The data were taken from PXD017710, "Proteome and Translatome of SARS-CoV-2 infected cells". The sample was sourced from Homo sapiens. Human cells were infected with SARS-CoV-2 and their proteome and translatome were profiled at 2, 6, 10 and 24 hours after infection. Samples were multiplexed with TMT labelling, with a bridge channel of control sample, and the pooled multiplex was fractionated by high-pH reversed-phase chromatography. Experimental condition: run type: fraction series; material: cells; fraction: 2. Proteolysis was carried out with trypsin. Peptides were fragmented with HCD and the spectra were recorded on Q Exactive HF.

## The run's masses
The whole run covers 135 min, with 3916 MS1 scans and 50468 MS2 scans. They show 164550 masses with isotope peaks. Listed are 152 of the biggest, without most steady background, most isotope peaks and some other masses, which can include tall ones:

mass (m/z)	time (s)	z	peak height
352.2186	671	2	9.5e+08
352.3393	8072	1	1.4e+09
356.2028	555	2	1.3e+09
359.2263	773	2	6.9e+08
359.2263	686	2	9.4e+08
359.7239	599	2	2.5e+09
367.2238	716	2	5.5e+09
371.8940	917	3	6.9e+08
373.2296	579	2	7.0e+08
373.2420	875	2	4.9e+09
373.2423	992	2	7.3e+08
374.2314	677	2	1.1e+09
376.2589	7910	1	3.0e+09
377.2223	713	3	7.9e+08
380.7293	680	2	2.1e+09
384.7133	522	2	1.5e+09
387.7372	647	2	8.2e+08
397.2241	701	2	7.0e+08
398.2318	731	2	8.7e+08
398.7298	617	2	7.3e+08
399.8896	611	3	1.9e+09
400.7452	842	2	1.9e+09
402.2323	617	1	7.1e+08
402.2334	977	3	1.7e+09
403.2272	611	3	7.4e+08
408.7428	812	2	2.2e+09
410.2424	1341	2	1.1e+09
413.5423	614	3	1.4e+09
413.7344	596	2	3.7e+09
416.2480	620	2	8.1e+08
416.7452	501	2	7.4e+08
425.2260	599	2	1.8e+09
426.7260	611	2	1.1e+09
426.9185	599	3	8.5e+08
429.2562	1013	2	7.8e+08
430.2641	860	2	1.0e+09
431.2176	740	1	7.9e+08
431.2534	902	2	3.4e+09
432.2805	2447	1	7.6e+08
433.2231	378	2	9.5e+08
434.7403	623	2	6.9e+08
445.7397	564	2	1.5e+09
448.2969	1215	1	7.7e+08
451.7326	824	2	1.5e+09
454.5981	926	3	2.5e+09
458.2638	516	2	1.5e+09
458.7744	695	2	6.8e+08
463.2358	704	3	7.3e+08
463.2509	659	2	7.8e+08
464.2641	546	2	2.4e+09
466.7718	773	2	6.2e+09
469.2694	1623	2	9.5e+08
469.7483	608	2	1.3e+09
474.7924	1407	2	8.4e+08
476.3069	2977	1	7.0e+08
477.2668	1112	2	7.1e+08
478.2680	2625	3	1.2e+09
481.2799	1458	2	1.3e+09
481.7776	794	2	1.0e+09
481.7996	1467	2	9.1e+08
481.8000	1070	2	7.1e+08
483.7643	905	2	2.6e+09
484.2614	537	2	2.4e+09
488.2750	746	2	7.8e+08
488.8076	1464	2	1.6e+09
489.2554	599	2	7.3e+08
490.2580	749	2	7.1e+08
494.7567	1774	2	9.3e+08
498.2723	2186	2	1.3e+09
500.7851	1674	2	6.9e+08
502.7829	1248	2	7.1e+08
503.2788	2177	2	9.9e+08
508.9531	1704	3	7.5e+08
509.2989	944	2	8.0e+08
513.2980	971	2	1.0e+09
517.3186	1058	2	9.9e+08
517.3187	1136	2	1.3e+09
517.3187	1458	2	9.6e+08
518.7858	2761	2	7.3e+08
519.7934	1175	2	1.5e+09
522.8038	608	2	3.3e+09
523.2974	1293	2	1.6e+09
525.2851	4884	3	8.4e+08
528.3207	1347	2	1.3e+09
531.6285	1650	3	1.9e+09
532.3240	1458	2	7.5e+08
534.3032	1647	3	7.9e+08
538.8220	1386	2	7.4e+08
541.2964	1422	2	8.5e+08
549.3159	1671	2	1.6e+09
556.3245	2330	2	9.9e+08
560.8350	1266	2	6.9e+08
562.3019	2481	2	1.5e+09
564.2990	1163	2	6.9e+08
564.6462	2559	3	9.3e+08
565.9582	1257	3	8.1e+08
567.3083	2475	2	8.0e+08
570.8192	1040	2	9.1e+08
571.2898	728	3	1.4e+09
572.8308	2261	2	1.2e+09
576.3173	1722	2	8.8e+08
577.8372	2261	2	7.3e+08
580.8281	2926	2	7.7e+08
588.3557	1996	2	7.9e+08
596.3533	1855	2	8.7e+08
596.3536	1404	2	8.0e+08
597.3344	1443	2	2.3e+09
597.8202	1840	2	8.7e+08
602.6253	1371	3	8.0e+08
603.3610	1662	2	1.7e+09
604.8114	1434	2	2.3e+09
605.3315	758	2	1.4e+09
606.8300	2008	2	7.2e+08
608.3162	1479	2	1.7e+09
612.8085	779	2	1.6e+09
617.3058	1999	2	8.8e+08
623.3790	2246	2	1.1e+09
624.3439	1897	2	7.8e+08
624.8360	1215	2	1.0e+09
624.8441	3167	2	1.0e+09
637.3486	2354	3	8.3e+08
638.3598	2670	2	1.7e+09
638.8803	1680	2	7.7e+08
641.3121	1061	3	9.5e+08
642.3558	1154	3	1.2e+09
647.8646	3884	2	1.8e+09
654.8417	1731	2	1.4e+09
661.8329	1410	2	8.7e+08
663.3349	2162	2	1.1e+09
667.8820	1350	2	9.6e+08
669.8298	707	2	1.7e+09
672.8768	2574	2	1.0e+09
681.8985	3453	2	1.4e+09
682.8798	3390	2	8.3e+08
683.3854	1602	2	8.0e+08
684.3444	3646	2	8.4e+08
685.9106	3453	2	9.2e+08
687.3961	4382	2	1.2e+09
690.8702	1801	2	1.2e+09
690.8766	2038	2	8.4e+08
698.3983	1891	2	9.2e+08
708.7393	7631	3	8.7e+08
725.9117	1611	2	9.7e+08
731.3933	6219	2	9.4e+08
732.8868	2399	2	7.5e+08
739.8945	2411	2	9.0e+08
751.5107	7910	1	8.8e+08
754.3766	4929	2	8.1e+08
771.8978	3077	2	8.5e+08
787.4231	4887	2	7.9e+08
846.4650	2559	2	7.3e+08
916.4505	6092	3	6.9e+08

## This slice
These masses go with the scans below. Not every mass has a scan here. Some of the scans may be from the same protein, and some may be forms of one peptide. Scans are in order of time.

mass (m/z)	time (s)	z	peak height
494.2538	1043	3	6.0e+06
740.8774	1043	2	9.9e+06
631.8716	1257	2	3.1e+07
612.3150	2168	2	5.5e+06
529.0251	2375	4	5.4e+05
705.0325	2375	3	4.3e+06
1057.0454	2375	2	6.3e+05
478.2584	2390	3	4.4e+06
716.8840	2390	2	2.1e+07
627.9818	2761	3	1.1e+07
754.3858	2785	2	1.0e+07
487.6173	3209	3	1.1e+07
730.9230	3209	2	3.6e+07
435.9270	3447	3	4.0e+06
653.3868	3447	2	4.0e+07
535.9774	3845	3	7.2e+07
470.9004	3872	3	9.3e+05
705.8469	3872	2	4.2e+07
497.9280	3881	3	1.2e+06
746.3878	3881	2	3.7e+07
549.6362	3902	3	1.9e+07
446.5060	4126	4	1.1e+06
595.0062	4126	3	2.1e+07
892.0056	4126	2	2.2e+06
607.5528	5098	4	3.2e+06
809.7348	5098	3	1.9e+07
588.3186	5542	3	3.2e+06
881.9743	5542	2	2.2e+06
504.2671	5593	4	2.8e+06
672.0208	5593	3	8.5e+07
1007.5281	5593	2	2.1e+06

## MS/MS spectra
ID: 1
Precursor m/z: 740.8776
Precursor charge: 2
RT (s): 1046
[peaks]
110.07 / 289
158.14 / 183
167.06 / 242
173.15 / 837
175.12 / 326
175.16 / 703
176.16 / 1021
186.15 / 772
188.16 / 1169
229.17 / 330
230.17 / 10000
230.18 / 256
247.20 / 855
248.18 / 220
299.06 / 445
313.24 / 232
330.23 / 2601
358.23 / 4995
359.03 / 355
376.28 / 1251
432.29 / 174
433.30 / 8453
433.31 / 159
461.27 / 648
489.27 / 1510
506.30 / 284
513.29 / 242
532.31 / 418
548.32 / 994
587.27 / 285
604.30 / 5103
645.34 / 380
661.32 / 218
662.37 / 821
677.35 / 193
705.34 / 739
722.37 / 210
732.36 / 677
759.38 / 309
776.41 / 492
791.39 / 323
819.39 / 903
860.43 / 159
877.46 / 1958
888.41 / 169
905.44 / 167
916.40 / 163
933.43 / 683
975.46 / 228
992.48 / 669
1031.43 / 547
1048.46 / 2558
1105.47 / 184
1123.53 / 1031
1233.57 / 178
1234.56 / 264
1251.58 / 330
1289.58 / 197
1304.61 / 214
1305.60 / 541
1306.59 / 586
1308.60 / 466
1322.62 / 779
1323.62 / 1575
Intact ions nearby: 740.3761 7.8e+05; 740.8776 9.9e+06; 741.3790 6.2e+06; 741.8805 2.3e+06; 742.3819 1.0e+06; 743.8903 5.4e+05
Call: (tmt)-QMDTNNDGK(tmt), probability 0.99
Source protein: Hippocalcin-like protein 1 (HPCAL1, P37235) (or a close relative)
Ions assigned: 376.28 -> y1, 433.30 -> y2, 548.32 -> y3, 662.37 -> y4, 776.41 -> y5, 877.46 -> y6, 992.48 -> y7, 1123.53 -> y8, 358.23 -> b1, 489.27 -> b2, 604.30 -> b3, 705.34 -> b4, 819.39 -> b5, 933.43 -> b6, 1048.46 -> b7, 1105.47 -> b8, 645.34 -> y4-NH3, 759.38 -> y5-NH3, 860.43 -> y6-NH3, 975.46 -> y7-NH3, 587.27 -> b3-NH3, 916.40 -> b6-NH3, 1031.43 -> b7-NH3, 330.23 -> a1, 461.27 -> a2, 677.35 -> a4, 791.39 -> a5, 905.44 -> a6, 732.36 -> prec-NH3++, 230.17 -> cleaved tag

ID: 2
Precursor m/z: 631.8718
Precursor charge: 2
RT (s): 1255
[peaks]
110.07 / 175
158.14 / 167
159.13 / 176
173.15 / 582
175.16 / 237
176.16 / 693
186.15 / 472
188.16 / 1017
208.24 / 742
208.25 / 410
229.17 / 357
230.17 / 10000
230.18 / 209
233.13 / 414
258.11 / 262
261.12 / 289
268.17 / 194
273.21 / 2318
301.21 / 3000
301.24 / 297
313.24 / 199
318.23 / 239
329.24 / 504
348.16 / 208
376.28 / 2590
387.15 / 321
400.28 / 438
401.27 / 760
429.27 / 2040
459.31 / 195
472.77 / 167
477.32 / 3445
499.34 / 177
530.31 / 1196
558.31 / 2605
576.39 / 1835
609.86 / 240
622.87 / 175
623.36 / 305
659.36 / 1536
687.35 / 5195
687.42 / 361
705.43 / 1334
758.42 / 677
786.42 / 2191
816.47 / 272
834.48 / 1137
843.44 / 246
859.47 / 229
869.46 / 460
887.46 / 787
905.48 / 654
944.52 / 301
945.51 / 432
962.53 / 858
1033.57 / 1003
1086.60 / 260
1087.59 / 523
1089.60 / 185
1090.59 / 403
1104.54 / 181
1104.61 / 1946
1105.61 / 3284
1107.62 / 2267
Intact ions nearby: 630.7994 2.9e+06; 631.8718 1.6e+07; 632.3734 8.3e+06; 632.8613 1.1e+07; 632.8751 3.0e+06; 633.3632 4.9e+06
Call: (tmt)-AQEEVTK(tmt), probability 0.99
Source protein: Structural maintenance of chromosomes protein 2 (SMC2, O95347)
Ions assigned: 376.28 -> y1, 477.32 -> y2, 576.39 -> y3, 705.43 -> y4, 834.48 -> y5, 962.53 -> y6, 301.21 -> b1, 429.27 -> b2, 558.31 -> b3, 687.35 -> b4, 786.42 -> b5, 887.46 -> b6, 459.31 -> y2-H2O, 687.42 -> y4-H2O, 816.47 -> y5-H2O, 944.52 -> y6-H2O, 945.51 -> y6-NH3, 472.77 -> y6-H2O++, 869.46 -> b6-H2O, 273.21 -> a1, 401.27 -> a2, 530.31 -> a3, 659.36 -> a4, 758.42 -> a5, 859.47 -> a6, 622.87 -> prec-H2O++, 623.36 -> prec-NH3++, 258.11 -> internal-QE, 387.15 -> internal-QEE, 230.17 -> cleaved tag

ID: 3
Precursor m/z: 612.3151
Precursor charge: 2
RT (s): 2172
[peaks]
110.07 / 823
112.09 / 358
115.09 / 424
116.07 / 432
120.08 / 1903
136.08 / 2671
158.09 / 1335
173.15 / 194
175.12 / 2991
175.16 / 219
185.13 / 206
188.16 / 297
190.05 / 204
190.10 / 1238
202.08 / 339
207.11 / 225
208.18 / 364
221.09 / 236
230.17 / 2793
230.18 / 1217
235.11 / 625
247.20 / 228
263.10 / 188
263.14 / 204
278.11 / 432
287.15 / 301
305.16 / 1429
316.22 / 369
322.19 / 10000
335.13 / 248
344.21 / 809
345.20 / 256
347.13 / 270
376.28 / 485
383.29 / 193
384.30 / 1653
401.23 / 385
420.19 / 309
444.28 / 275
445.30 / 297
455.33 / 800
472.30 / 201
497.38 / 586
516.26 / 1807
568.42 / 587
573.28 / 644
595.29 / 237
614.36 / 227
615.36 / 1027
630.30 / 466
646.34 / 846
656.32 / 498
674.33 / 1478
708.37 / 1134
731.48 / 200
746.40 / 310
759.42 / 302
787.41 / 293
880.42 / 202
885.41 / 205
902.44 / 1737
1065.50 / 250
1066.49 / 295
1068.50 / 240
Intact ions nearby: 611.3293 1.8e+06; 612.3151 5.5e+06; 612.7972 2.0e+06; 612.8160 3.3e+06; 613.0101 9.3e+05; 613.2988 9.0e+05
Call: (tmt)-NGDGTIDFR, probability 0.99
Source protein: Hippocalcin-like protein 1 (HPCAL1, P37235) (or a close relative)
Ions assigned: 175.12 -> y1, 322.19 -> y2, 708.37 -> y6, 880.42 -> y8, 344.21 -> b1, 401.23 -> b2, 516.26 -> b3, 573.28 -> b4, 674.33 -> b5, 787.41 -> b6, 902.44 -> b7, 158.09 -> y1-NH3, 305.16 -> y2-NH3, 420.19 -> y3-NH3, 656.32 -> b5-H2O, 885.41 -> b7-NH3, 316.22 -> a1, 646.34 -> a5, 759.42 -> a6, 235.11 -> internal-DF-CO, 263.10 -> internal-DF, 112.09 -> immonium R-NH3, 120.08 -> immonium F, 230.17 -> cleaved tag

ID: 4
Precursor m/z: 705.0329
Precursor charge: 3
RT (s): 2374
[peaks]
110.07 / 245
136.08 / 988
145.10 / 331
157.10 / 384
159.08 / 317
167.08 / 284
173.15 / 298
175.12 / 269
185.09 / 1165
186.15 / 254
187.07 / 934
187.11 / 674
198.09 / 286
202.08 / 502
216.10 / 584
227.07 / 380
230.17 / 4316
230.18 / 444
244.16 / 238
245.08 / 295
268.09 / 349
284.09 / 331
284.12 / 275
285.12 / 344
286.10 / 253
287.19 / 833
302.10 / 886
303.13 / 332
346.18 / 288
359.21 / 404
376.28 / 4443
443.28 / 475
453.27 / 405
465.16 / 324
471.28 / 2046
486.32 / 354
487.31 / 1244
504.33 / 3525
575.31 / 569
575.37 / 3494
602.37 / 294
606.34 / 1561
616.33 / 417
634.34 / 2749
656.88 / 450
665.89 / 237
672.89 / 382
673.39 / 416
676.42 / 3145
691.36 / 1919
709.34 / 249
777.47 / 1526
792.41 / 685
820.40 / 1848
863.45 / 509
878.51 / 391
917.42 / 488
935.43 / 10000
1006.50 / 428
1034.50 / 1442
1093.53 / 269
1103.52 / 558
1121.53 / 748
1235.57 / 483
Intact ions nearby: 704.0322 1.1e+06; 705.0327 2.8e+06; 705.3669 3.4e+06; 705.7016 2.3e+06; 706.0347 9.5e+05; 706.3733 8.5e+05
Call: (tmt)-GPSYGEDVSNTTTAQK(tmt), probability 0.99
Source protein: Protein PML (PML, P29590)
Ions assigned: 376.28 -> y1, 504.33 -> y2, 575.37 -> y3, 676.42 -> y4, 777.47 -> y5, 878.51 -> y6, 287.19 -> b1, 471.28 -> b3, 634.34 -> b4, 691.36 -> b5, 820.40 -> b6, 935.43 -> b7, 1034.50 -> b8, 1121.53 -> b9, 1235.57 -> b10, 486.32 -> y2-H2O, 487.31 -> y2-NH3, 244.16 -> y2-NH3++, 453.27 -> b3-H2O, 616.33 -> b4-H2O, 917.42 -> b7-H2O, 1103.52 -> b9-H2O, 443.28 -> a3, 606.34 -> a4, 792.41 -> a6, 1006.50 -> a8, 1093.53 -> a9, 157.10 -> internal-PS-CO, 159.08 -> internal-GE-CO, 167.08 -> internal-PS-H2O, 185.09 -> internal-PS, 187.07 -> internal-GE, 187.11 -> internal-VS, 198.09 -> internal-NT-H2O, 202.08 -> internal-SN, 216.10 -> internal-NT, 227.07 -> internal-ED-H2O, 245.08 -> internal-ED, 284.09 -> internal-GED-H2O, 285.12 -> internal-SNT-H2O, 302.10 -> internal-GED, 303.13 -> internal-SNT, 465.16 -> internal-YGED, 136.08 -> immonium Y, 230.17 -> cleaved tag

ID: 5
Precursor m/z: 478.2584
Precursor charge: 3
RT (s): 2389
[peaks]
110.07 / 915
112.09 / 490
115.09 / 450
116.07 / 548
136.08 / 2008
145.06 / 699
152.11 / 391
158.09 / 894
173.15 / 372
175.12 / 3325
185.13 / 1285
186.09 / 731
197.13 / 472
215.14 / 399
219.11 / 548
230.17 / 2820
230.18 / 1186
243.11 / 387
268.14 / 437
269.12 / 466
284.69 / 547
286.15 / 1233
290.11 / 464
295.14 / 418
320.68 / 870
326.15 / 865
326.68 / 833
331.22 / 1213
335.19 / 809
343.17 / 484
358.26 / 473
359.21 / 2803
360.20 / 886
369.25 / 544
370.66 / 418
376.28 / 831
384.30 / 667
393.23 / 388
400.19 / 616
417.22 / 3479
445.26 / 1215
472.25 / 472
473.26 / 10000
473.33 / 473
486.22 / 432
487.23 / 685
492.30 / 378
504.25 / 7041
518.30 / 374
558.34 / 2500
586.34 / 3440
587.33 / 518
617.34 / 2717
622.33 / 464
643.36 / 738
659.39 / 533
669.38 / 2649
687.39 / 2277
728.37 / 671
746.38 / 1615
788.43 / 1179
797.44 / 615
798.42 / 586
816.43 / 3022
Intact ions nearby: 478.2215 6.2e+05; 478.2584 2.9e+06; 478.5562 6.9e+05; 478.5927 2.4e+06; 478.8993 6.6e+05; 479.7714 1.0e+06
Call: (tmt)-ENLTELSGGQR, probability 0.99
Source protein: Structural maintenance of chromosomes protein 2 (SMC2, O95347)
Ions assigned: 175.12 -> y1, 360.20 -> y3, 417.22 -> y4, 504.25 -> y5, 617.34 -> y6, 746.38 -> y7, 359.21 -> b1, 473.26 -> b2, 586.34 -> b3, 687.39 -> b4, 816.43 -> b5, 158.09 -> y1-NH3, 286.15 -> y2-NH3, 343.17 -> y3-NH3, 400.19 -> y4-NH3, 487.23 -> y5-NH3, 728.37 -> y7-H2O, 669.38 -> b4-H2O, 798.42 -> b5-H2O, 331.22 -> a1, 445.26 -> a2, 558.34 -> a3, 659.39 -> a4, 788.43 -> a5, 472.25 -> prec-H2O+++, 145.06 -> internal-SG, 186.09 -> internal-GQ, 197.13 -> internal-LT-H2O, 215.14 -> internal-LT, 243.11 -> internal-GGQ, 112.09 -> immonium R-NH3, 230.17 -> cleaved tag

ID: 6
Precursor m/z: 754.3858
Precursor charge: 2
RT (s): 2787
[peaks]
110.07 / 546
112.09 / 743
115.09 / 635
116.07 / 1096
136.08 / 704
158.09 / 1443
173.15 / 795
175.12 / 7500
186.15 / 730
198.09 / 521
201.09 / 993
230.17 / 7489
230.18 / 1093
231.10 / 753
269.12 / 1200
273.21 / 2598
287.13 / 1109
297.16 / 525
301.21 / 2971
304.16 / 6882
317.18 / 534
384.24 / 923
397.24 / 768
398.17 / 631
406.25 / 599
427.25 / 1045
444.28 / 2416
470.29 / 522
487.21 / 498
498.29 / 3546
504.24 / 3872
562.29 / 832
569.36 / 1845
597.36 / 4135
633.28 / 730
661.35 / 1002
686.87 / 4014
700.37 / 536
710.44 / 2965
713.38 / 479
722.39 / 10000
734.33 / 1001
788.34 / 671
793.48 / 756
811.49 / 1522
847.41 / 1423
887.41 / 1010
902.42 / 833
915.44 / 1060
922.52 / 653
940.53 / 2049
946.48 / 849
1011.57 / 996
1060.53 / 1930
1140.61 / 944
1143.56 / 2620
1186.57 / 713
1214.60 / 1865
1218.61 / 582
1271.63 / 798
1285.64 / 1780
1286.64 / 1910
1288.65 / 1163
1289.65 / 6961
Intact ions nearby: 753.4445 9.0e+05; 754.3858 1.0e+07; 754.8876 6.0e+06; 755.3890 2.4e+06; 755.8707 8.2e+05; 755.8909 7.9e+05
Call: (tmt)-AM(ox)NVLTEAEER, probability 0.99
Source protein: Structural maintenance of chromosomes protein 2 (SMC2, O95347)
Ions assigned: 175.12 -> y1, 304.16 -> y2, 504.24 -> y4, 633.28 -> y5, 734.33 -> y6, 847.41 -> y7, 946.48 -> y8, 1060.53 -> y9, 301.21 -> b1, 562.29 -> b3, 661.35 -> b4, 158.09 -> y1-NH3, 287.13 -> y2-NH3, 487.21 -> y4-NH3, 1143.56 -> y10-CH4SO, 384.24 -> b2-CH4SO, 498.29 -> b3-CH4SO, 597.36 -> b4-CH4SO, 710.44 -> b5-CH4SO, 811.49 -> b6-CH4SO, 940.53 -> b7-CH4SO, 1011.57 -> b8-CH4SO, 1140.61 -> b9-CH4SO, 273.21 -> a1, 722.39 -> prec-CH4SO++, 112.09 -> immonium R-NH3, 230.17 -> cleaved tag

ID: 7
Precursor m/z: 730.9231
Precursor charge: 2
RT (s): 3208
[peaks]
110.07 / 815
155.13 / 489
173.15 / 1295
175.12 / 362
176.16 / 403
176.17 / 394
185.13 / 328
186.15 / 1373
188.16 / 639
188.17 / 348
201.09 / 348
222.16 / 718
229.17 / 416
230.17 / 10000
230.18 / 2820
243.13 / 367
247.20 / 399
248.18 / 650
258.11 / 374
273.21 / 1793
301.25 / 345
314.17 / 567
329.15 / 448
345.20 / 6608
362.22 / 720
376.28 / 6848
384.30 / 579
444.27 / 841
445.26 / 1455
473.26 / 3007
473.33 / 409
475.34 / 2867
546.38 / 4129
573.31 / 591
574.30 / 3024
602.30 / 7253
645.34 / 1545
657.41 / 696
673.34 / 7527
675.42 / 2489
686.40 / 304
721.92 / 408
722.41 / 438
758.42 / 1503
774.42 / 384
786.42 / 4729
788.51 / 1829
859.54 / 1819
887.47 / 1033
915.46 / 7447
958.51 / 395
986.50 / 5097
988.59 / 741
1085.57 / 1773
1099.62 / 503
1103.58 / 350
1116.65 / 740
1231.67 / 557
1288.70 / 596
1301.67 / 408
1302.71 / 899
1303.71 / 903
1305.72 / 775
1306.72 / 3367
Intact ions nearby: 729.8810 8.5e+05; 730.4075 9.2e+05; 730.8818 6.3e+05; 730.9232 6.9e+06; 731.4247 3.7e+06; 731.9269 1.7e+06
Call: (tmt)-DQEALEAVK(tmt), probability 0.99
Source protein: Structural maintenance of chromosomes protein 2 (SMC2, O95347)
Ions assigned: 376.28 -> y1, 475.34 -> y2, 546.38 -> y3, 675.42 -> y4, 788.51 -> y5, 859.54 -> y6, 988.59 -> y7, 1116.65 -> y8, 345.20 -> b1, 473.26 -> b2, 602.30 -> b3, 673.34 -> b4, 786.42 -> b5, 915.46 -> b6, 986.50 -> b7, 1085.57 -> b8, 657.41 -> y4-H2O, 1099.62 -> y8-NH3, 445.26 -> a2, 574.30 -> a3, 645.34 -> a4, 758.42 -> a5, 887.47 -> a6, 958.51 -> a7, 721.92 -> prec-H2O++, 722.41 -> prec-NH3++, 185.13 -> internal-AL, 201.09 -> internal-EA, 243.13 -> internal-LE, 258.11 -> internal-QE, 314.17 -> internal-EAL, 329.15 -> internal-QEA, 230.17 -> cleaved tag

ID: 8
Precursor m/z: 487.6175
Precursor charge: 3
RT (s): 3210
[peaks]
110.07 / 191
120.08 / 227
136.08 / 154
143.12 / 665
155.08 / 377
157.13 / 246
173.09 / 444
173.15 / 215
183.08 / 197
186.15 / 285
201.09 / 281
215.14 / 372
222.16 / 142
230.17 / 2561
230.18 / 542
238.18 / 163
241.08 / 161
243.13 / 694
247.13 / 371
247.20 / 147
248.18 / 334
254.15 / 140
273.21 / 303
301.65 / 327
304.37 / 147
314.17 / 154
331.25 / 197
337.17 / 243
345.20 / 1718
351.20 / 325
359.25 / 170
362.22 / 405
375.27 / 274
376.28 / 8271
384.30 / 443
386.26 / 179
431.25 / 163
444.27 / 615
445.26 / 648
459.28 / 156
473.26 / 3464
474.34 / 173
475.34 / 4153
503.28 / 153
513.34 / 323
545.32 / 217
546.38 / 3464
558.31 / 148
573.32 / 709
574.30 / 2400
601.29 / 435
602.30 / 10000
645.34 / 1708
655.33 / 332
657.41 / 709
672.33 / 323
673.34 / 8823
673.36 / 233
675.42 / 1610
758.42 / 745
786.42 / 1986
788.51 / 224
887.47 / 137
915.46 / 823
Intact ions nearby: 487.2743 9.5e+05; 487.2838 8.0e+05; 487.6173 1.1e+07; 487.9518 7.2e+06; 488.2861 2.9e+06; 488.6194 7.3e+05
Same neutral mass as scan 7, at another charge and at about the same time. Shared peaks include scan 7's b4, b5, b6, y1, y2, y3, y4 and y5.
Call: (tmt)-DQEALEAVK(tmt), probability 0.99
Source protein: Structural maintenance of chromosomes protein 2 (SMC2, O95347)
Ions assigned: 376.28 -> y1, 475.34 -> y2, 238.18 -> y2++, 546.38 -> y3, 675.42 -> y4, 788.51 -> y5, 345.20 -> b1, 473.26 -> b2, 602.30 -> b3, 673.34 -> b4, 786.42 -> b5, 915.46 -> b6, 359.25 -> y1-NH3, 657.41 -> y4-H2O, 655.33 -> b4-H2O, 445.26 -> a2, 574.30 -> a3, 645.34 -> a4, 758.42 -> a5, 887.47 -> a6, 173.09 -> internal-EA-CO, 183.08 -> internal-EA-H2O, 201.09 -> internal-EA, 215.14 -> internal-LE-CO, 243.13 -> internal-LE, 314.17 -> internal-EAL, 230.17 -> cleaved tag

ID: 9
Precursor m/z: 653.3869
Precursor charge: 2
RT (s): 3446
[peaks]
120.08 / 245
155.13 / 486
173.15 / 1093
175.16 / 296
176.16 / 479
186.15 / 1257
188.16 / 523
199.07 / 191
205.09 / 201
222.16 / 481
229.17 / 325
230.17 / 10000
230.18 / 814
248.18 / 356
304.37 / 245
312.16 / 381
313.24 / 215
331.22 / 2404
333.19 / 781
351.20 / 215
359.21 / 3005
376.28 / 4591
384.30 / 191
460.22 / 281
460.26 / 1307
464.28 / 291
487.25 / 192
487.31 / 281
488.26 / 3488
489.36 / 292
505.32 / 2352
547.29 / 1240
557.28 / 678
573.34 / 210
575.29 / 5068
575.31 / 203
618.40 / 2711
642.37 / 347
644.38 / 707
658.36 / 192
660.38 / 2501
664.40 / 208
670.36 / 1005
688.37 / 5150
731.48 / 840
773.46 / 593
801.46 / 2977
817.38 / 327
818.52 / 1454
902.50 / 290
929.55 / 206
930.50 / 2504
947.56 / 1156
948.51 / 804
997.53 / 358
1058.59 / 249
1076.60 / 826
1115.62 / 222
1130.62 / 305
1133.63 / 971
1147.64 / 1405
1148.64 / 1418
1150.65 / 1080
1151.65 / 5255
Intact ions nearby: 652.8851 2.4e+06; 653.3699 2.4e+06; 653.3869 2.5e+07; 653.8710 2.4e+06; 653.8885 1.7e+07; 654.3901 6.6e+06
Call: (tmt)-EESLLEK(tmt), probability 0.95
Source protein: Structural maintenance of chromosomes protein 2 (SMC2, O95347) (or a close relative)
Ions assigned: 376.28 -> y1, 505.32 -> y2, 618.40 -> y3, 731.48 -> y4, 818.52 -> y5, 947.56 -> y6, 359.21 -> b1, 488.26 -> b2, 575.29 -> b3, 688.37 -> b4, 801.46 -> b5, 930.50 -> b6, 487.31 -> y2-H2O, 929.55 -> y6-H2O, 557.28 -> b3-H2O, 670.36 -> b4-H2O, 331.22 -> a1, 460.26 -> a2, 547.29 -> a3, 660.38 -> a4, 773.46 -> a5, 902.50 -> a6, 644.38 -> prec-H2O++, 230.17 -> cleaved tag

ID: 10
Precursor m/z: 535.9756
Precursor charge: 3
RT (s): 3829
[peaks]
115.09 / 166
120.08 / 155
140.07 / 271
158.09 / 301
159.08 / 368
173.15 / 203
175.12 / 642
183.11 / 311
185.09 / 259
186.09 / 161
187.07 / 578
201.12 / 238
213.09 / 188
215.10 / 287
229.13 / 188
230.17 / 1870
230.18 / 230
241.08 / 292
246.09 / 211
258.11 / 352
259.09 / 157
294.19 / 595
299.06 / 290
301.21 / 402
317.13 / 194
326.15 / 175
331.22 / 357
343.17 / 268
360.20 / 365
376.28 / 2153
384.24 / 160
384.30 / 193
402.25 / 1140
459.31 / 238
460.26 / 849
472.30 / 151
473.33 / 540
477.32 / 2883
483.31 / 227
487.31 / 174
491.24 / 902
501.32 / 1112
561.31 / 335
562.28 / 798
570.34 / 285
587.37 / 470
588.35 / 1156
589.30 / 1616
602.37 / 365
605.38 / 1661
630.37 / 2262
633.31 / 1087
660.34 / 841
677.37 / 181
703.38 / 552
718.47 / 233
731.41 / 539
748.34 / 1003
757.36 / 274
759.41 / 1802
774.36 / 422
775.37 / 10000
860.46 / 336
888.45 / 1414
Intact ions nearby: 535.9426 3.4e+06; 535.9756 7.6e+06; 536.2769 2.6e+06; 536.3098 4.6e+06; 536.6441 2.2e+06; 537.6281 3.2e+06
Call: (tmt)-TEEADLLQTK(tmt), probability 0.99
Source protein: Structural maintenance of chromosomes protein 2 (SMC2, O95347)
Ions assigned: 376.28 -> y1, 477.32 -> y2, 605.38 -> y3, 718.47 -> y4, 331.22 -> b1, 460.26 -> b2, 589.30 -> b3, 660.34 -> b4, 775.37 -> b5, 888.45 -> b6, 459.31 -> y2-H2O, 587.37 -> y3-H2O, 588.35 -> y3-NH3, 294.19 -> y3-H2O++, 757.36 -> b5-H2O, 561.31 -> a3, 860.46 -> a6, 159.08 -> internal-AD-CO, 187.07 -> internal-AD, 241.08 -> internal-EE-H2O, 259.09 -> internal-EE, 230.17 -> cleaved tag

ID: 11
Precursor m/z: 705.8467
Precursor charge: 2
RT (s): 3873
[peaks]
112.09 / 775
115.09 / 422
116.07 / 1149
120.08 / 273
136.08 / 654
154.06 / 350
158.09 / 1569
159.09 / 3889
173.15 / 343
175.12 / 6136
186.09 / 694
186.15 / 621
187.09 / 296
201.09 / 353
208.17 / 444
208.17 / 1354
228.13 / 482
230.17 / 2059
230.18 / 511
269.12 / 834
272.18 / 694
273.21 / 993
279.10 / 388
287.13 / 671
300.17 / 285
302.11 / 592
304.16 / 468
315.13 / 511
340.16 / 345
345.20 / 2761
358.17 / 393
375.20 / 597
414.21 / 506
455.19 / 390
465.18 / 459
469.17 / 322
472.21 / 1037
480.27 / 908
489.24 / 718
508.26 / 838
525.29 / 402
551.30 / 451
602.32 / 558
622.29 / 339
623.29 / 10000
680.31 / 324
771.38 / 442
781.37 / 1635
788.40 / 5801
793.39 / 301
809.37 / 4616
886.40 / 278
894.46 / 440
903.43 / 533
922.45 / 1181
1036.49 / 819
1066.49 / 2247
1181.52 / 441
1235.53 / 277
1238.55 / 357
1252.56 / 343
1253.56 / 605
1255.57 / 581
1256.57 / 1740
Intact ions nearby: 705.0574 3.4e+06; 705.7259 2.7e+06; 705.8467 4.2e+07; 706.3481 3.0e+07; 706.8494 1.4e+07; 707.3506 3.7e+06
Call: (tmt)-DYDWINAER, probability 0.99
Source protein: Structural maintenance of chromosomes protein 2 (SMC2, O95347)
Ions assigned: 175.12 -> y1, 304.16 -> y2, 375.20 -> y3, 489.24 -> y4, 602.32 -> y5, 788.40 -> y6, 903.43 -> y7, 1066.49 -> y8, 345.20 -> b1, 508.26 -> b2, 623.29 -> b3, 809.37 -> b4, 922.45 -> b5, 1036.49 -> b6, 158.09 -> y1-NH3, 287.13 -> y2-NH3, 358.17 -> y3-NH3, 472.21 -> y4-NH3, 771.38 -> y6-NH3, 886.40 -> y7-NH3, 480.27 -> a2, 781.37 -> a4, 894.46 -> a5, 186.09 -> internal-NA, 201.09 -> internal-AE, 228.13 -> internal-IN, 272.18 -> internal-WI-CO, 279.10 -> internal-YD, 300.17 -> internal-WI, 302.11 -> internal-DW, 315.13 -> internal-NAE, 414.21 -> internal-WIN, 465.18 -> internal-YDW, 112.09 -> immonium R-NH3, 136.08 -> immonium Y, 159.09 -> immonium W, 230.17 -> cleaved tag

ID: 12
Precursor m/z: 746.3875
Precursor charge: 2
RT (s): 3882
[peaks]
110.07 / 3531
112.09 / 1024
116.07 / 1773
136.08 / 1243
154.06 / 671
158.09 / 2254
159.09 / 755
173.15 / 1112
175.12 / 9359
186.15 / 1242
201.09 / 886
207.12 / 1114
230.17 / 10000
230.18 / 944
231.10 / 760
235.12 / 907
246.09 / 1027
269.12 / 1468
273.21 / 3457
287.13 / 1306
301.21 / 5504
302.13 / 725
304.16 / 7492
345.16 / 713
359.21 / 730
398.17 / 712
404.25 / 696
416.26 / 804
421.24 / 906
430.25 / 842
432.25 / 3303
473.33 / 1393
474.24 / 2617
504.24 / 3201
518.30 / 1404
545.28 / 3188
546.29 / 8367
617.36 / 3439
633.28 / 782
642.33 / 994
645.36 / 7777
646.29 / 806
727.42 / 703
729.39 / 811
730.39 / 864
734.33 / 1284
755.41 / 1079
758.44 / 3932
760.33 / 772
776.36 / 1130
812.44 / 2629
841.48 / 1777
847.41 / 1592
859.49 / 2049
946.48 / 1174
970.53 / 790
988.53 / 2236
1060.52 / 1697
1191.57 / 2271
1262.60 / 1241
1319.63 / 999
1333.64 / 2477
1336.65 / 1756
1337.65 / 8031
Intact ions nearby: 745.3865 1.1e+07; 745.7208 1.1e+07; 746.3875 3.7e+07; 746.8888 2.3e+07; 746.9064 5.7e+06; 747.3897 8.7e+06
Against scan 6, the neutral mass is about 16.00 Da lighter. Recurring here: that scan's y1, y2, y4, y5, y6, y7, y8 and y9. Shifted by that mass: that scan's b3 to 546.29, b4 to 645.36.
Call: (tmt)-AMNVLTEAEER, probability 0.99
Source protein: Structural maintenance of chromosomes protein 2 (SMC2, O95347)
Ions assigned: 175.12 -> y1, 304.16 -> y2, 504.24 -> y4, 633.28 -> y5, 734.33 -> y6, 847.41 -> y7, 946.48 -> y8, 1060.52 -> y9, 1191.57 -> y10, 301.21 -> b1, 432.25 -> b2, 546.29 -> b3, 645.36 -> b4, 758.44 -> b5, 859.49 -> b6, 988.53 -> b7, 158.09 -> y1-NH3, 287.13 -> y2-NH3, 841.48 -> b6-H2O, 970.53 -> b7-H2O, 273.21 -> a1, 404.25 -> a2, 518.30 -> a3, 617.36 -> a4, 201.09 -> internal-EA, 231.10 -> internal-TE, 246.09 -> internal-MN, 302.13 -> internal-TEA, 345.16 -> internal-MNV, 112.09 -> immonium R-NH3, 230.17 -> cleaved tag

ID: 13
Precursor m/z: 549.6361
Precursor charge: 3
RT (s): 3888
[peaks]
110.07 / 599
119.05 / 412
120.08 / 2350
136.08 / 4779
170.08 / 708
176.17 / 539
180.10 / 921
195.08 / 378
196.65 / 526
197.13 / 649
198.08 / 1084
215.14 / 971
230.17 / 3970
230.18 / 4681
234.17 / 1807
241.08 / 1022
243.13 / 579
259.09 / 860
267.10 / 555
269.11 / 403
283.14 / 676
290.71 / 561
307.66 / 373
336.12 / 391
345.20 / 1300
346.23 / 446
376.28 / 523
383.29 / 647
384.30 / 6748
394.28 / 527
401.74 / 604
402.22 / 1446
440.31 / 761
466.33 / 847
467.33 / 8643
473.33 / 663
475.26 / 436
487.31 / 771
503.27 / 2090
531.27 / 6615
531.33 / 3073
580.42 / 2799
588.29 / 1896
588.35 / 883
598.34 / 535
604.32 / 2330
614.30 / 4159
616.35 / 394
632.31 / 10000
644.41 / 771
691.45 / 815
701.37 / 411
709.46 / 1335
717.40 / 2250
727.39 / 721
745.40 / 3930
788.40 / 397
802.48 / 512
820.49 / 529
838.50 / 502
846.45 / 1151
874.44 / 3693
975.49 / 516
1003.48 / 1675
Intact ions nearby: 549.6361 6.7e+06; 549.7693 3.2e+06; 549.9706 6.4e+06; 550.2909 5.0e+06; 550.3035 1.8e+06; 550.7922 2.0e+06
Call: (tmt)-DGETIELRLVSW, probability 0.40; alternatively something unlisted, probability 0.60
Source protein: Transcobalamin-2 (TCN2, P20062), if the peptide is right
Ions assigned: 345.20 -> b1, 402.22 -> b2, 531.27 -> b3, 632.31 -> b4, 745.40 -> b5, 874.44 -> b6, 614.30 -> b4-H2O, 727.39 -> b5-H2O, 503.27 -> a3, 604.32 -> a4, 717.40 -> a5, 846.45 -> a6

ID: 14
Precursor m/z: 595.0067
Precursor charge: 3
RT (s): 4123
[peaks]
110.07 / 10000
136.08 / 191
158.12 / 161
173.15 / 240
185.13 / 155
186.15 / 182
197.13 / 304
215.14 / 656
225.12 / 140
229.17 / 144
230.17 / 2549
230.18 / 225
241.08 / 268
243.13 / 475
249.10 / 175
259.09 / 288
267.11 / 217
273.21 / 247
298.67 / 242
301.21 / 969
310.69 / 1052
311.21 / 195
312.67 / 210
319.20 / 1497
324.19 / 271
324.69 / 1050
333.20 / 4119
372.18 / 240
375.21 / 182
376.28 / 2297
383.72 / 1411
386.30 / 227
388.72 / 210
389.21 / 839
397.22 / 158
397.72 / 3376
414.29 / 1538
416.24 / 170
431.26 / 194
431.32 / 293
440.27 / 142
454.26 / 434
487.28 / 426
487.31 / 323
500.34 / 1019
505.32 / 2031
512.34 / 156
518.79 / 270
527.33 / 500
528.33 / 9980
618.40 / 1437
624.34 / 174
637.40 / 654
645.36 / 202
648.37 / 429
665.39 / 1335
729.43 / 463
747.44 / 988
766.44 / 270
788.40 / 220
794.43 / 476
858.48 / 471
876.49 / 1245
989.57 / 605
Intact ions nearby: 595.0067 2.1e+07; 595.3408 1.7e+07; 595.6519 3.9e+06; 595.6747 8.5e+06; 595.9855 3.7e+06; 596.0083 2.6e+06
Call: (tmt)-ALNHEIEELEK(tmt), probability 0.99
Source protein: Structural maintenance of chromosomes protein 2 (SMC2, O95347)
Ions assigned: 376.28 -> y1, 505.32 -> y2, 618.40 -> y3, 747.44 -> y4, 876.49 -> y5, 989.57 -> y6, 301.21 -> b1, 414.29 -> b2, 528.33 -> b3, 665.39 -> b4, 333.20 -> b4++, 794.43 -> b5, 397.72 -> b5++, 454.26 -> b6++, 518.79 -> b7++, 487.31 -> y2-H2O, 729.43 -> y4-H2O, 858.48 -> y5-H2O, 648.37 -> b4-NH3, 324.19 -> b4-H2O++, 324.69 -> b4-NH3++, 388.72 -> b5-H2O++, 389.21 -> b5-NH3++, 273.21 -> a1, 386.30 -> a2, 500.34 -> a3, 637.40 -> a4, 766.44 -> a5, 215.14 -> internal-EI-CO, 225.12 -> internal-EI-H2O, 241.08 -> internal-EE-H2O, 243.13 -> internal-EI, 249.10 -> internal-HE-H2O, 259.09 -> internal-EE, 267.11 -> internal-HE, 372.18 -> internal-EIE, 110.07 -> immonium H, 230.17 -> cleaved tag

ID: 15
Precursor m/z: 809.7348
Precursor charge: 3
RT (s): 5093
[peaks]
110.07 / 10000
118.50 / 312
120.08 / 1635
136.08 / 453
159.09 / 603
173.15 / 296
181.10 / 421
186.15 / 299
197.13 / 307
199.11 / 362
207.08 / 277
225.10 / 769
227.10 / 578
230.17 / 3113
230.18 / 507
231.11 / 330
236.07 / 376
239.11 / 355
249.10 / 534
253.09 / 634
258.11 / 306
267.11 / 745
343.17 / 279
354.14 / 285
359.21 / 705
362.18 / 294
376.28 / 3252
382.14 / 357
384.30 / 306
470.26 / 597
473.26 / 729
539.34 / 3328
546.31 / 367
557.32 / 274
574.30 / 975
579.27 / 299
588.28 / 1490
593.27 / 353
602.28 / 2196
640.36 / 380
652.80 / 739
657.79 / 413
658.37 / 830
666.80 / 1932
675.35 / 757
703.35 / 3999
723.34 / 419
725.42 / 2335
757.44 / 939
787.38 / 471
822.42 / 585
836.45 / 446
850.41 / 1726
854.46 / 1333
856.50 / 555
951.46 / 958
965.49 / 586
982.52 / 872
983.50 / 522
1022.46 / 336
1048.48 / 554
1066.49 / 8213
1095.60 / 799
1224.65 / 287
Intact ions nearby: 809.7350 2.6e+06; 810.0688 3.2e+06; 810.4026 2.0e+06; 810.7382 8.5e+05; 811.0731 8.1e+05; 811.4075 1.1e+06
Call: (tmt)-ENTEFTDHELQEWYK(tmt), probability 0.99
Source protein: Hippocalcin-like protein 1 (HPCAL1, P37235)
Ions assigned: 376.28 -> y1, 539.34 -> y2, 725.42 -> y3, 854.46 -> y4, 982.52 -> y5, 1095.60 -> y6, 1224.65 -> y7, 359.21 -> b1, 473.26 -> b2, 574.30 -> b3, 703.35 -> b4, 850.41 -> b5, 951.46 -> b6, 1066.49 -> b7, 602.28 -> b8++, 666.80 -> b9++, 723.34 -> b10++, 836.45 -> y4-H2O, 965.49 -> y5-NH3, 1048.48 -> b7-H2O, 593.27 -> b8-H2O++, 657.79 -> b9-H2O++, 546.31 -> a3, 675.35 -> a4, 822.42 -> a5, 225.10 -> internal-DH-CO, 239.11 -> internal-HE-CO, 249.10 -> internal-HE-H2O, 253.09 -> internal-DH, 258.11 -> internal-QE, 267.11 -> internal-HE, 354.14 -> internal-TDH, 382.14 -> internal-DHE, 110.07 -> immonium H, 120.08 -> immonium F, 136.08 -> immonium Y, 159.09 -> immonium W, 230.17 -> cleaved tag

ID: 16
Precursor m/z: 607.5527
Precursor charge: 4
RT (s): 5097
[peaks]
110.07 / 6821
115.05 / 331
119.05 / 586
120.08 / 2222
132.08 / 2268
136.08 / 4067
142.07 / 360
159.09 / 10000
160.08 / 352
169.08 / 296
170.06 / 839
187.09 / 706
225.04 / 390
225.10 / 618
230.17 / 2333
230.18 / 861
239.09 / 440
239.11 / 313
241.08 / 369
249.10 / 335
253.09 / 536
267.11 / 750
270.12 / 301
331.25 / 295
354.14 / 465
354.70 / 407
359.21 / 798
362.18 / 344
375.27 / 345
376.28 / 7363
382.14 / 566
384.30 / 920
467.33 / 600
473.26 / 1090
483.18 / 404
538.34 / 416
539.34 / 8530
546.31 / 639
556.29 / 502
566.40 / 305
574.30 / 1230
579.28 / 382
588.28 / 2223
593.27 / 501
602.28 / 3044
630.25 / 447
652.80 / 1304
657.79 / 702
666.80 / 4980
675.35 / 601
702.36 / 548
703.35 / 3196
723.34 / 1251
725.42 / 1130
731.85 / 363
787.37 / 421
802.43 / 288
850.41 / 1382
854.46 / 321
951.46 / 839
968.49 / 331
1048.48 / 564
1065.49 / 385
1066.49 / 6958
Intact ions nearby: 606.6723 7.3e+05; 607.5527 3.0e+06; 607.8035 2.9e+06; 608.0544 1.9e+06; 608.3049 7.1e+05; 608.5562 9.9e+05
The same neutral mass as scan 15, at another charge and at about the same time. The peaks in common include that scan's b7, b8++, b9++, b10++, y1, y2, y3 and y4.
Call: (tmt)-ENTEFTDHELQEWYK(tmt), probability 0.99
Source protein: Hippocalcin-like protein 1 (HPCAL1, P37235)
Ions assigned: 376.28 -> y1, 539.34 -> y2, 725.42 -> y3, 854.46 -> y4, 359.21 -> b1, 473.26 -> b2, 574.30 -> b3, 703.35 -> b4, 850.41 -> b5, 951.46 -> b6, 1066.49 -> b7, 602.28 -> b8++, 666.80 -> b9++, 723.34 -> b10++, 787.37 -> b11++, 354.70 -> y3-NH3++, 556.29 -> b3-H2O, 1048.48 -> b7-H2O, 593.27 -> b8-H2O++, 657.79 -> b9-H2O++, 546.31 -> a3, 675.35 -> a4, 225.10 -> internal-DH-CO, 239.11 -> internal-HE-CO, 249.10 -> internal-HE-H2O, 253.09 -> internal-DH, 267.11 -> internal-HE, 354.14 -> internal-TDH, 382.14 -> internal-DHE, 483.18 -> internal-TDHE, 110.07 -> immonium H, 120.08 -> immonium F, 136.08 -> immonium Y, 159.09 -> immonium W, 230.17 -> cleaved tag

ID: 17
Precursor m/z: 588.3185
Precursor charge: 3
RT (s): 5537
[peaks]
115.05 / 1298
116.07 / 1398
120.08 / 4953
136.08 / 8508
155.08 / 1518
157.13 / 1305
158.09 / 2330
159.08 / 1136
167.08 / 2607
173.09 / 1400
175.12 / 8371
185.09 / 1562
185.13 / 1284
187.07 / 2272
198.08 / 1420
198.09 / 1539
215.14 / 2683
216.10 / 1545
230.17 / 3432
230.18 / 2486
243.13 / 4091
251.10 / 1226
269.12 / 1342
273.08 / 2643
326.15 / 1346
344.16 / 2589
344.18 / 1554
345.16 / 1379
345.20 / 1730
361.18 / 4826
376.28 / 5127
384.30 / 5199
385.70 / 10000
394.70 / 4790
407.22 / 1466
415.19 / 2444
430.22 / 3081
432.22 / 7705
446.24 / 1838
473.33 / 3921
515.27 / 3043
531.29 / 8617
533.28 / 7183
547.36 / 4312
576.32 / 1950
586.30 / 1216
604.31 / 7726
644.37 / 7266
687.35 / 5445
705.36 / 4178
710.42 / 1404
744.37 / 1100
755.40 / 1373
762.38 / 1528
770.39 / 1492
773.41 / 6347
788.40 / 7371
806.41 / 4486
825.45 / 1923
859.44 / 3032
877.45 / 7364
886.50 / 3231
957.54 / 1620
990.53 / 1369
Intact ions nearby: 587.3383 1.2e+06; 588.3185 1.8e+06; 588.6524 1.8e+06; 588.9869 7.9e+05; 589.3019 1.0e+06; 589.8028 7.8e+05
Call: (tmt)-DTSATTALELVAGER, probability 0.99
Source protein: Structural maintenance of chromosomes protein 2 (SMC2, O95347)
Ions assigned: 175.12 -> y1, 361.18 -> y3, 432.22 -> y4, 531.29 -> y5, 644.37 -> y6, 773.41 -> y7, 886.50 -> y8, 957.54 -> y9, 345.20 -> b1, 446.24 -> b2, 533.28 -> b3, 604.31 -> b4, 705.36 -> b5, 806.41 -> b6, 877.45 -> b7, 990.53 -> b8, 158.09 -> y1-NH3, 344.16 -> y3-NH3, 415.19 -> y4-NH3, 755.40 -> y7-H2O, 515.27 -> b3-H2O, 586.30 -> b4-H2O, 687.35 -> b5-H2O, 788.40 -> b6-H2O, 859.44 -> b7-H2O, 576.32 -> a4, 155.08 -> internal-AT-H2O, 157.13 -> internal-AL-CO, 159.08 -> internal-SA, 173.09 -> internal-AT, 185.13 -> internal-AL, 187.07 -> internal-GE, 215.14 -> internal-LE-CO, 243.13 -> internal-LE, 230.17 -> cleaved tag

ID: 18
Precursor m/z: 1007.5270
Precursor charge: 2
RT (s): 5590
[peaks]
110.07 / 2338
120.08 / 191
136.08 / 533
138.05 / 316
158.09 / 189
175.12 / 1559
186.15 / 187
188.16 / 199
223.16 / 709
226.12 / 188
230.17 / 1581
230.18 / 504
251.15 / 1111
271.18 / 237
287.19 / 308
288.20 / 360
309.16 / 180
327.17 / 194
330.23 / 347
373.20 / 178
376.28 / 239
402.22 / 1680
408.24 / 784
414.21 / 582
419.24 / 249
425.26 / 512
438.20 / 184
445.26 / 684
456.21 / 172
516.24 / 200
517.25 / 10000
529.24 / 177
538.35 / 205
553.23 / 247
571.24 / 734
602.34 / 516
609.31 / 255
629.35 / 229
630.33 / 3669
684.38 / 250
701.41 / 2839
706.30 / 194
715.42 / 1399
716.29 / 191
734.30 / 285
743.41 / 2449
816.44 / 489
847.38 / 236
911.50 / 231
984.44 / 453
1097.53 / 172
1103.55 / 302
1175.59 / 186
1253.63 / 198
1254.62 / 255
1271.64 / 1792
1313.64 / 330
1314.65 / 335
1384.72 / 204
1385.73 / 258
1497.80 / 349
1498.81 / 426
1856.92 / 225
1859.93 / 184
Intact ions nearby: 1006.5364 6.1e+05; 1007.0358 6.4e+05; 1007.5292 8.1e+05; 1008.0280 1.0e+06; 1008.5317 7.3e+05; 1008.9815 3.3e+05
Call: (tmt)-GDDLLPAGTEDYIHIR, probability 0.99
Source protein: Eukaryotic translation initiation factor 1b (EIF1B, O60739) (or a close relative)
Ions assigned: 175.12 -> y1, 288.20 -> y2, 425.26 -> y3, 538.35 -> y4, 701.41 -> y5, 816.44 -> y6, 1103.55 -> y9, 1271.64 -> y11, 1384.72 -> y12, 1497.80 -> y13, 287.19 -> b1, 402.22 -> b2, 517.25 -> b3, 630.33 -> b4, 743.41 -> b5, 911.50 -> b7, 1313.64 -> b11, 158.09 -> y1-NH3, 271.18 -> y2-NH3, 408.24 -> y3-NH3, 684.38 -> y5-NH3, 1253.63 -> y11-H2O, 1254.62 -> y11-NH3, 602.34 -> a4, 715.42 -> a5, 223.16 -> internal-IH-CO, 226.12 -> internal-PAG, 251.15 -> internal-IH, 327.17 -> internal-PAGT, 414.21 -> internal-YIH, 456.21 -> internal-PAGTE, 529.24 -> internal-DYIH, 571.24 -> internal-PAGTED, 110.07 -> immonium H, 136.08 -> immonium Y, 230.17 -> cleaved tag, 1314.65 -> b11 isotope, 1385.73 -> y12 isotope, 1498.81 -> y13 isotope

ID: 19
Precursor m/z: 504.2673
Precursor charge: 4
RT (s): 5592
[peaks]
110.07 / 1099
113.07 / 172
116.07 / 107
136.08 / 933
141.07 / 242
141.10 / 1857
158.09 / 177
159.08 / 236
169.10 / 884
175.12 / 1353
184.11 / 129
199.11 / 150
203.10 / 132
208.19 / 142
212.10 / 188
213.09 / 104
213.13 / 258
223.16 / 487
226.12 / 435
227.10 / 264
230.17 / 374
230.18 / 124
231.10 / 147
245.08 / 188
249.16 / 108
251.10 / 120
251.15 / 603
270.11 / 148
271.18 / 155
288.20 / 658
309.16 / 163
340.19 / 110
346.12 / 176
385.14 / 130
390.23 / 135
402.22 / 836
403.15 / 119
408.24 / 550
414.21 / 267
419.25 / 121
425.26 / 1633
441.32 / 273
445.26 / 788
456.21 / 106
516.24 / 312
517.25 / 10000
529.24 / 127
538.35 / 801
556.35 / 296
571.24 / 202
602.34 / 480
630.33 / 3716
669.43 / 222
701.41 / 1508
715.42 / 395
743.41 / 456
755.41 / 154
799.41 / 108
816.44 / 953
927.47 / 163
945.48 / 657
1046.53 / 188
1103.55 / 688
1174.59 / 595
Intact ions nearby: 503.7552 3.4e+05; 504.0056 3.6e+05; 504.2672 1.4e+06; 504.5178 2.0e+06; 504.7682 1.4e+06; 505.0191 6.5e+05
The same neutral mass as scan 18, at another charge and at about the same time. The peaks in common include scan 18's b5, y1, y2, y3, y4, y5, y6 and y9.
Call: (tmt)-GDDLLPAGTEDYIHIR, probability 0.99
Source protein: Eukaryotic translation initiation factor 1b (EIF1B, O60739) (or a close relative)
Ions assigned: 175.12 -> y1, 288.20 -> y2, 425.26 -> y3, 213.13 -> y3++, 538.35 -> y4, 701.41 -> y5, 816.44 -> y6, 945.48 -> y7, 1046.53 -> y8, 1103.55 -> y9, 1174.59 -> y10, 402.22 -> b2, 517.25 -> b3, 630.33 -> b4, 743.41 -> b5, 158.09 -> y1-NH3, 271.18 -> y2-NH3, 408.24 -> y3-NH3, 799.41 -> y6-NH3, 927.47 -> y7-H2O, 602.34 -> a4, 715.42 -> a5, 141.07 -> internal-GT-H2O, 141.10 -> internal-PA-CO, 159.08 -> internal-GT, 169.10 -> internal-PA, 203.10 -> internal-TE-CO, 213.09 -> internal-TE-H2O, 223.16 -> internal-IH-CO, 226.12 -> internal-PAG, 231.10 -> internal-TE, 245.08 -> internal-ED, 251.15 -> internal-IH, 346.12 -> internal-TED, 403.15 -> internal-GTED, 414.21 -> internal-YIH, 456.21 -> internal-PAGTE, 529.24 -> internal-DYIH, 571.24 -> internal-PAGTED, 110.07 -> immonium H, 136.08 -> immonium Y, 230.17 -> cleaved tag

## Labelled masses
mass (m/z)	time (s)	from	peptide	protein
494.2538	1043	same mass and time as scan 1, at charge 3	(tmt)-QMDTNNDGK(tmt)	HPCAL1 (or a close relative)
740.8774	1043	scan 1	(tmt)-QMDTNNDGK(tmt)	HPCAL1 (or a close relative)
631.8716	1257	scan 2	(tmt)-AQEEVTK(tmt)	SMC2
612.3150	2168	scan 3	(tmt)-NGDGTIDFR	HPCAL1 (or a close relative)
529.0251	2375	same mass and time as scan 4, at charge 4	(tmt)-GPSYGEDVSNTTTAQK(tmt)	PML
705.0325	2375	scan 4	(tmt)-GPSYGEDVSNTTTAQK(tmt)	PML
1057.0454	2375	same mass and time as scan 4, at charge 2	(tmt)-GPSYGEDVSNTTTAQK(tmt)	PML
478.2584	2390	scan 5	(tmt)-ENLTELSGGQR	SMC2
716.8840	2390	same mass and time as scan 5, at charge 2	(tmt)-ENLTELSGGQR	SMC2
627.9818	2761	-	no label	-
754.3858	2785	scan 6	(tmt)-AM(ox)NVLTEAEER	SMC2
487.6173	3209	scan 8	(tmt)-DQEALEAVK(tmt)	SMC2
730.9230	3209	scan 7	(tmt)-DQEALEAVK(tmt)	SMC2
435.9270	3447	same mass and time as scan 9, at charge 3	(tmt)-EESLLEK(tmt)	SMC2 (or a close relative)
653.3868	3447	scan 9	(tmt)-EESLLEK(tmt)	SMC2 (or a close relative)
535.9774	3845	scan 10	(tmt)-TEEADLLQTK(tmt)	SMC2
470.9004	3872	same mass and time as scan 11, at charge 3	(tmt)-DYDWINAER	SMC2
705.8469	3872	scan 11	(tmt)-DYDWINAER	SMC2
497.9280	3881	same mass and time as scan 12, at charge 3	(tmt)-AMNVLTEAEER	SMC2
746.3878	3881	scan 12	(tmt)-AMNVLTEAEER	SMC2
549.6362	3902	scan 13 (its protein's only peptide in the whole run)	(tmt)-DGETIELRLVSW (only a guess)	TCN2, if the peptide is right (rests on one peptide)
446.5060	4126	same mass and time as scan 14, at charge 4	(tmt)-ALNHEIEELEK(tmt)	SMC2
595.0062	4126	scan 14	(tmt)-ALNHEIEELEK(tmt)	SMC2
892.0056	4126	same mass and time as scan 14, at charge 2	(tmt)-ALNHEIEELEK(tmt)	SMC2
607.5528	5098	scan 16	(tmt)-ENTEFTDHELQEWYK(tmt)	HPCAL1
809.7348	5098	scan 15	(tmt)-ENTEFTDHELQEWYK(tmt)	HPCAL1
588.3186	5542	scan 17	(tmt)-DTSATTALELVAGER	SMC2
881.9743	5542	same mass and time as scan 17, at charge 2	(tmt)-DTSATTALELVAGER	SMC2
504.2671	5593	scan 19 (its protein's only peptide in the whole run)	(tmt)-GDDLLPAGTEDYIHIR	EIF1B (or a close relative) (rests on one peptide)
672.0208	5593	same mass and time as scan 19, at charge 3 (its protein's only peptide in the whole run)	(tmt)-GDDLLPAGTEDYIHIR	EIF1B (or a close relative) (rests on one peptide)
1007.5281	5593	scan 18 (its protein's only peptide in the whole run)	(tmt)-GDDLLPAGTEDYIHIR	EIF1B (or a close relative) (rests on one peptide)

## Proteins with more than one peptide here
- Scans 1, 3, 15 and 16: 3 peptides of Hippocalcin-like protein 1 (HPCAL1, P37235). These scans cover residues 18-32, 75-83 and 155-163 of its 193 residues. 2 of the peptides could also come from a close relative.
- Scans 2, 5, 6, 7, 8, 9, 10, 11, 12, 14 and 17: 9 peptides of Structural maintenance of chromosomes protein 2 (SMC2, O95347). These scans cover residues 276-286, 447-455, 475-481, 534-548, 723-732, 871-877, 937-945, 987-997 and 1080-1090 of its 1197 residues. 1 of the peptides could also come from a close relative.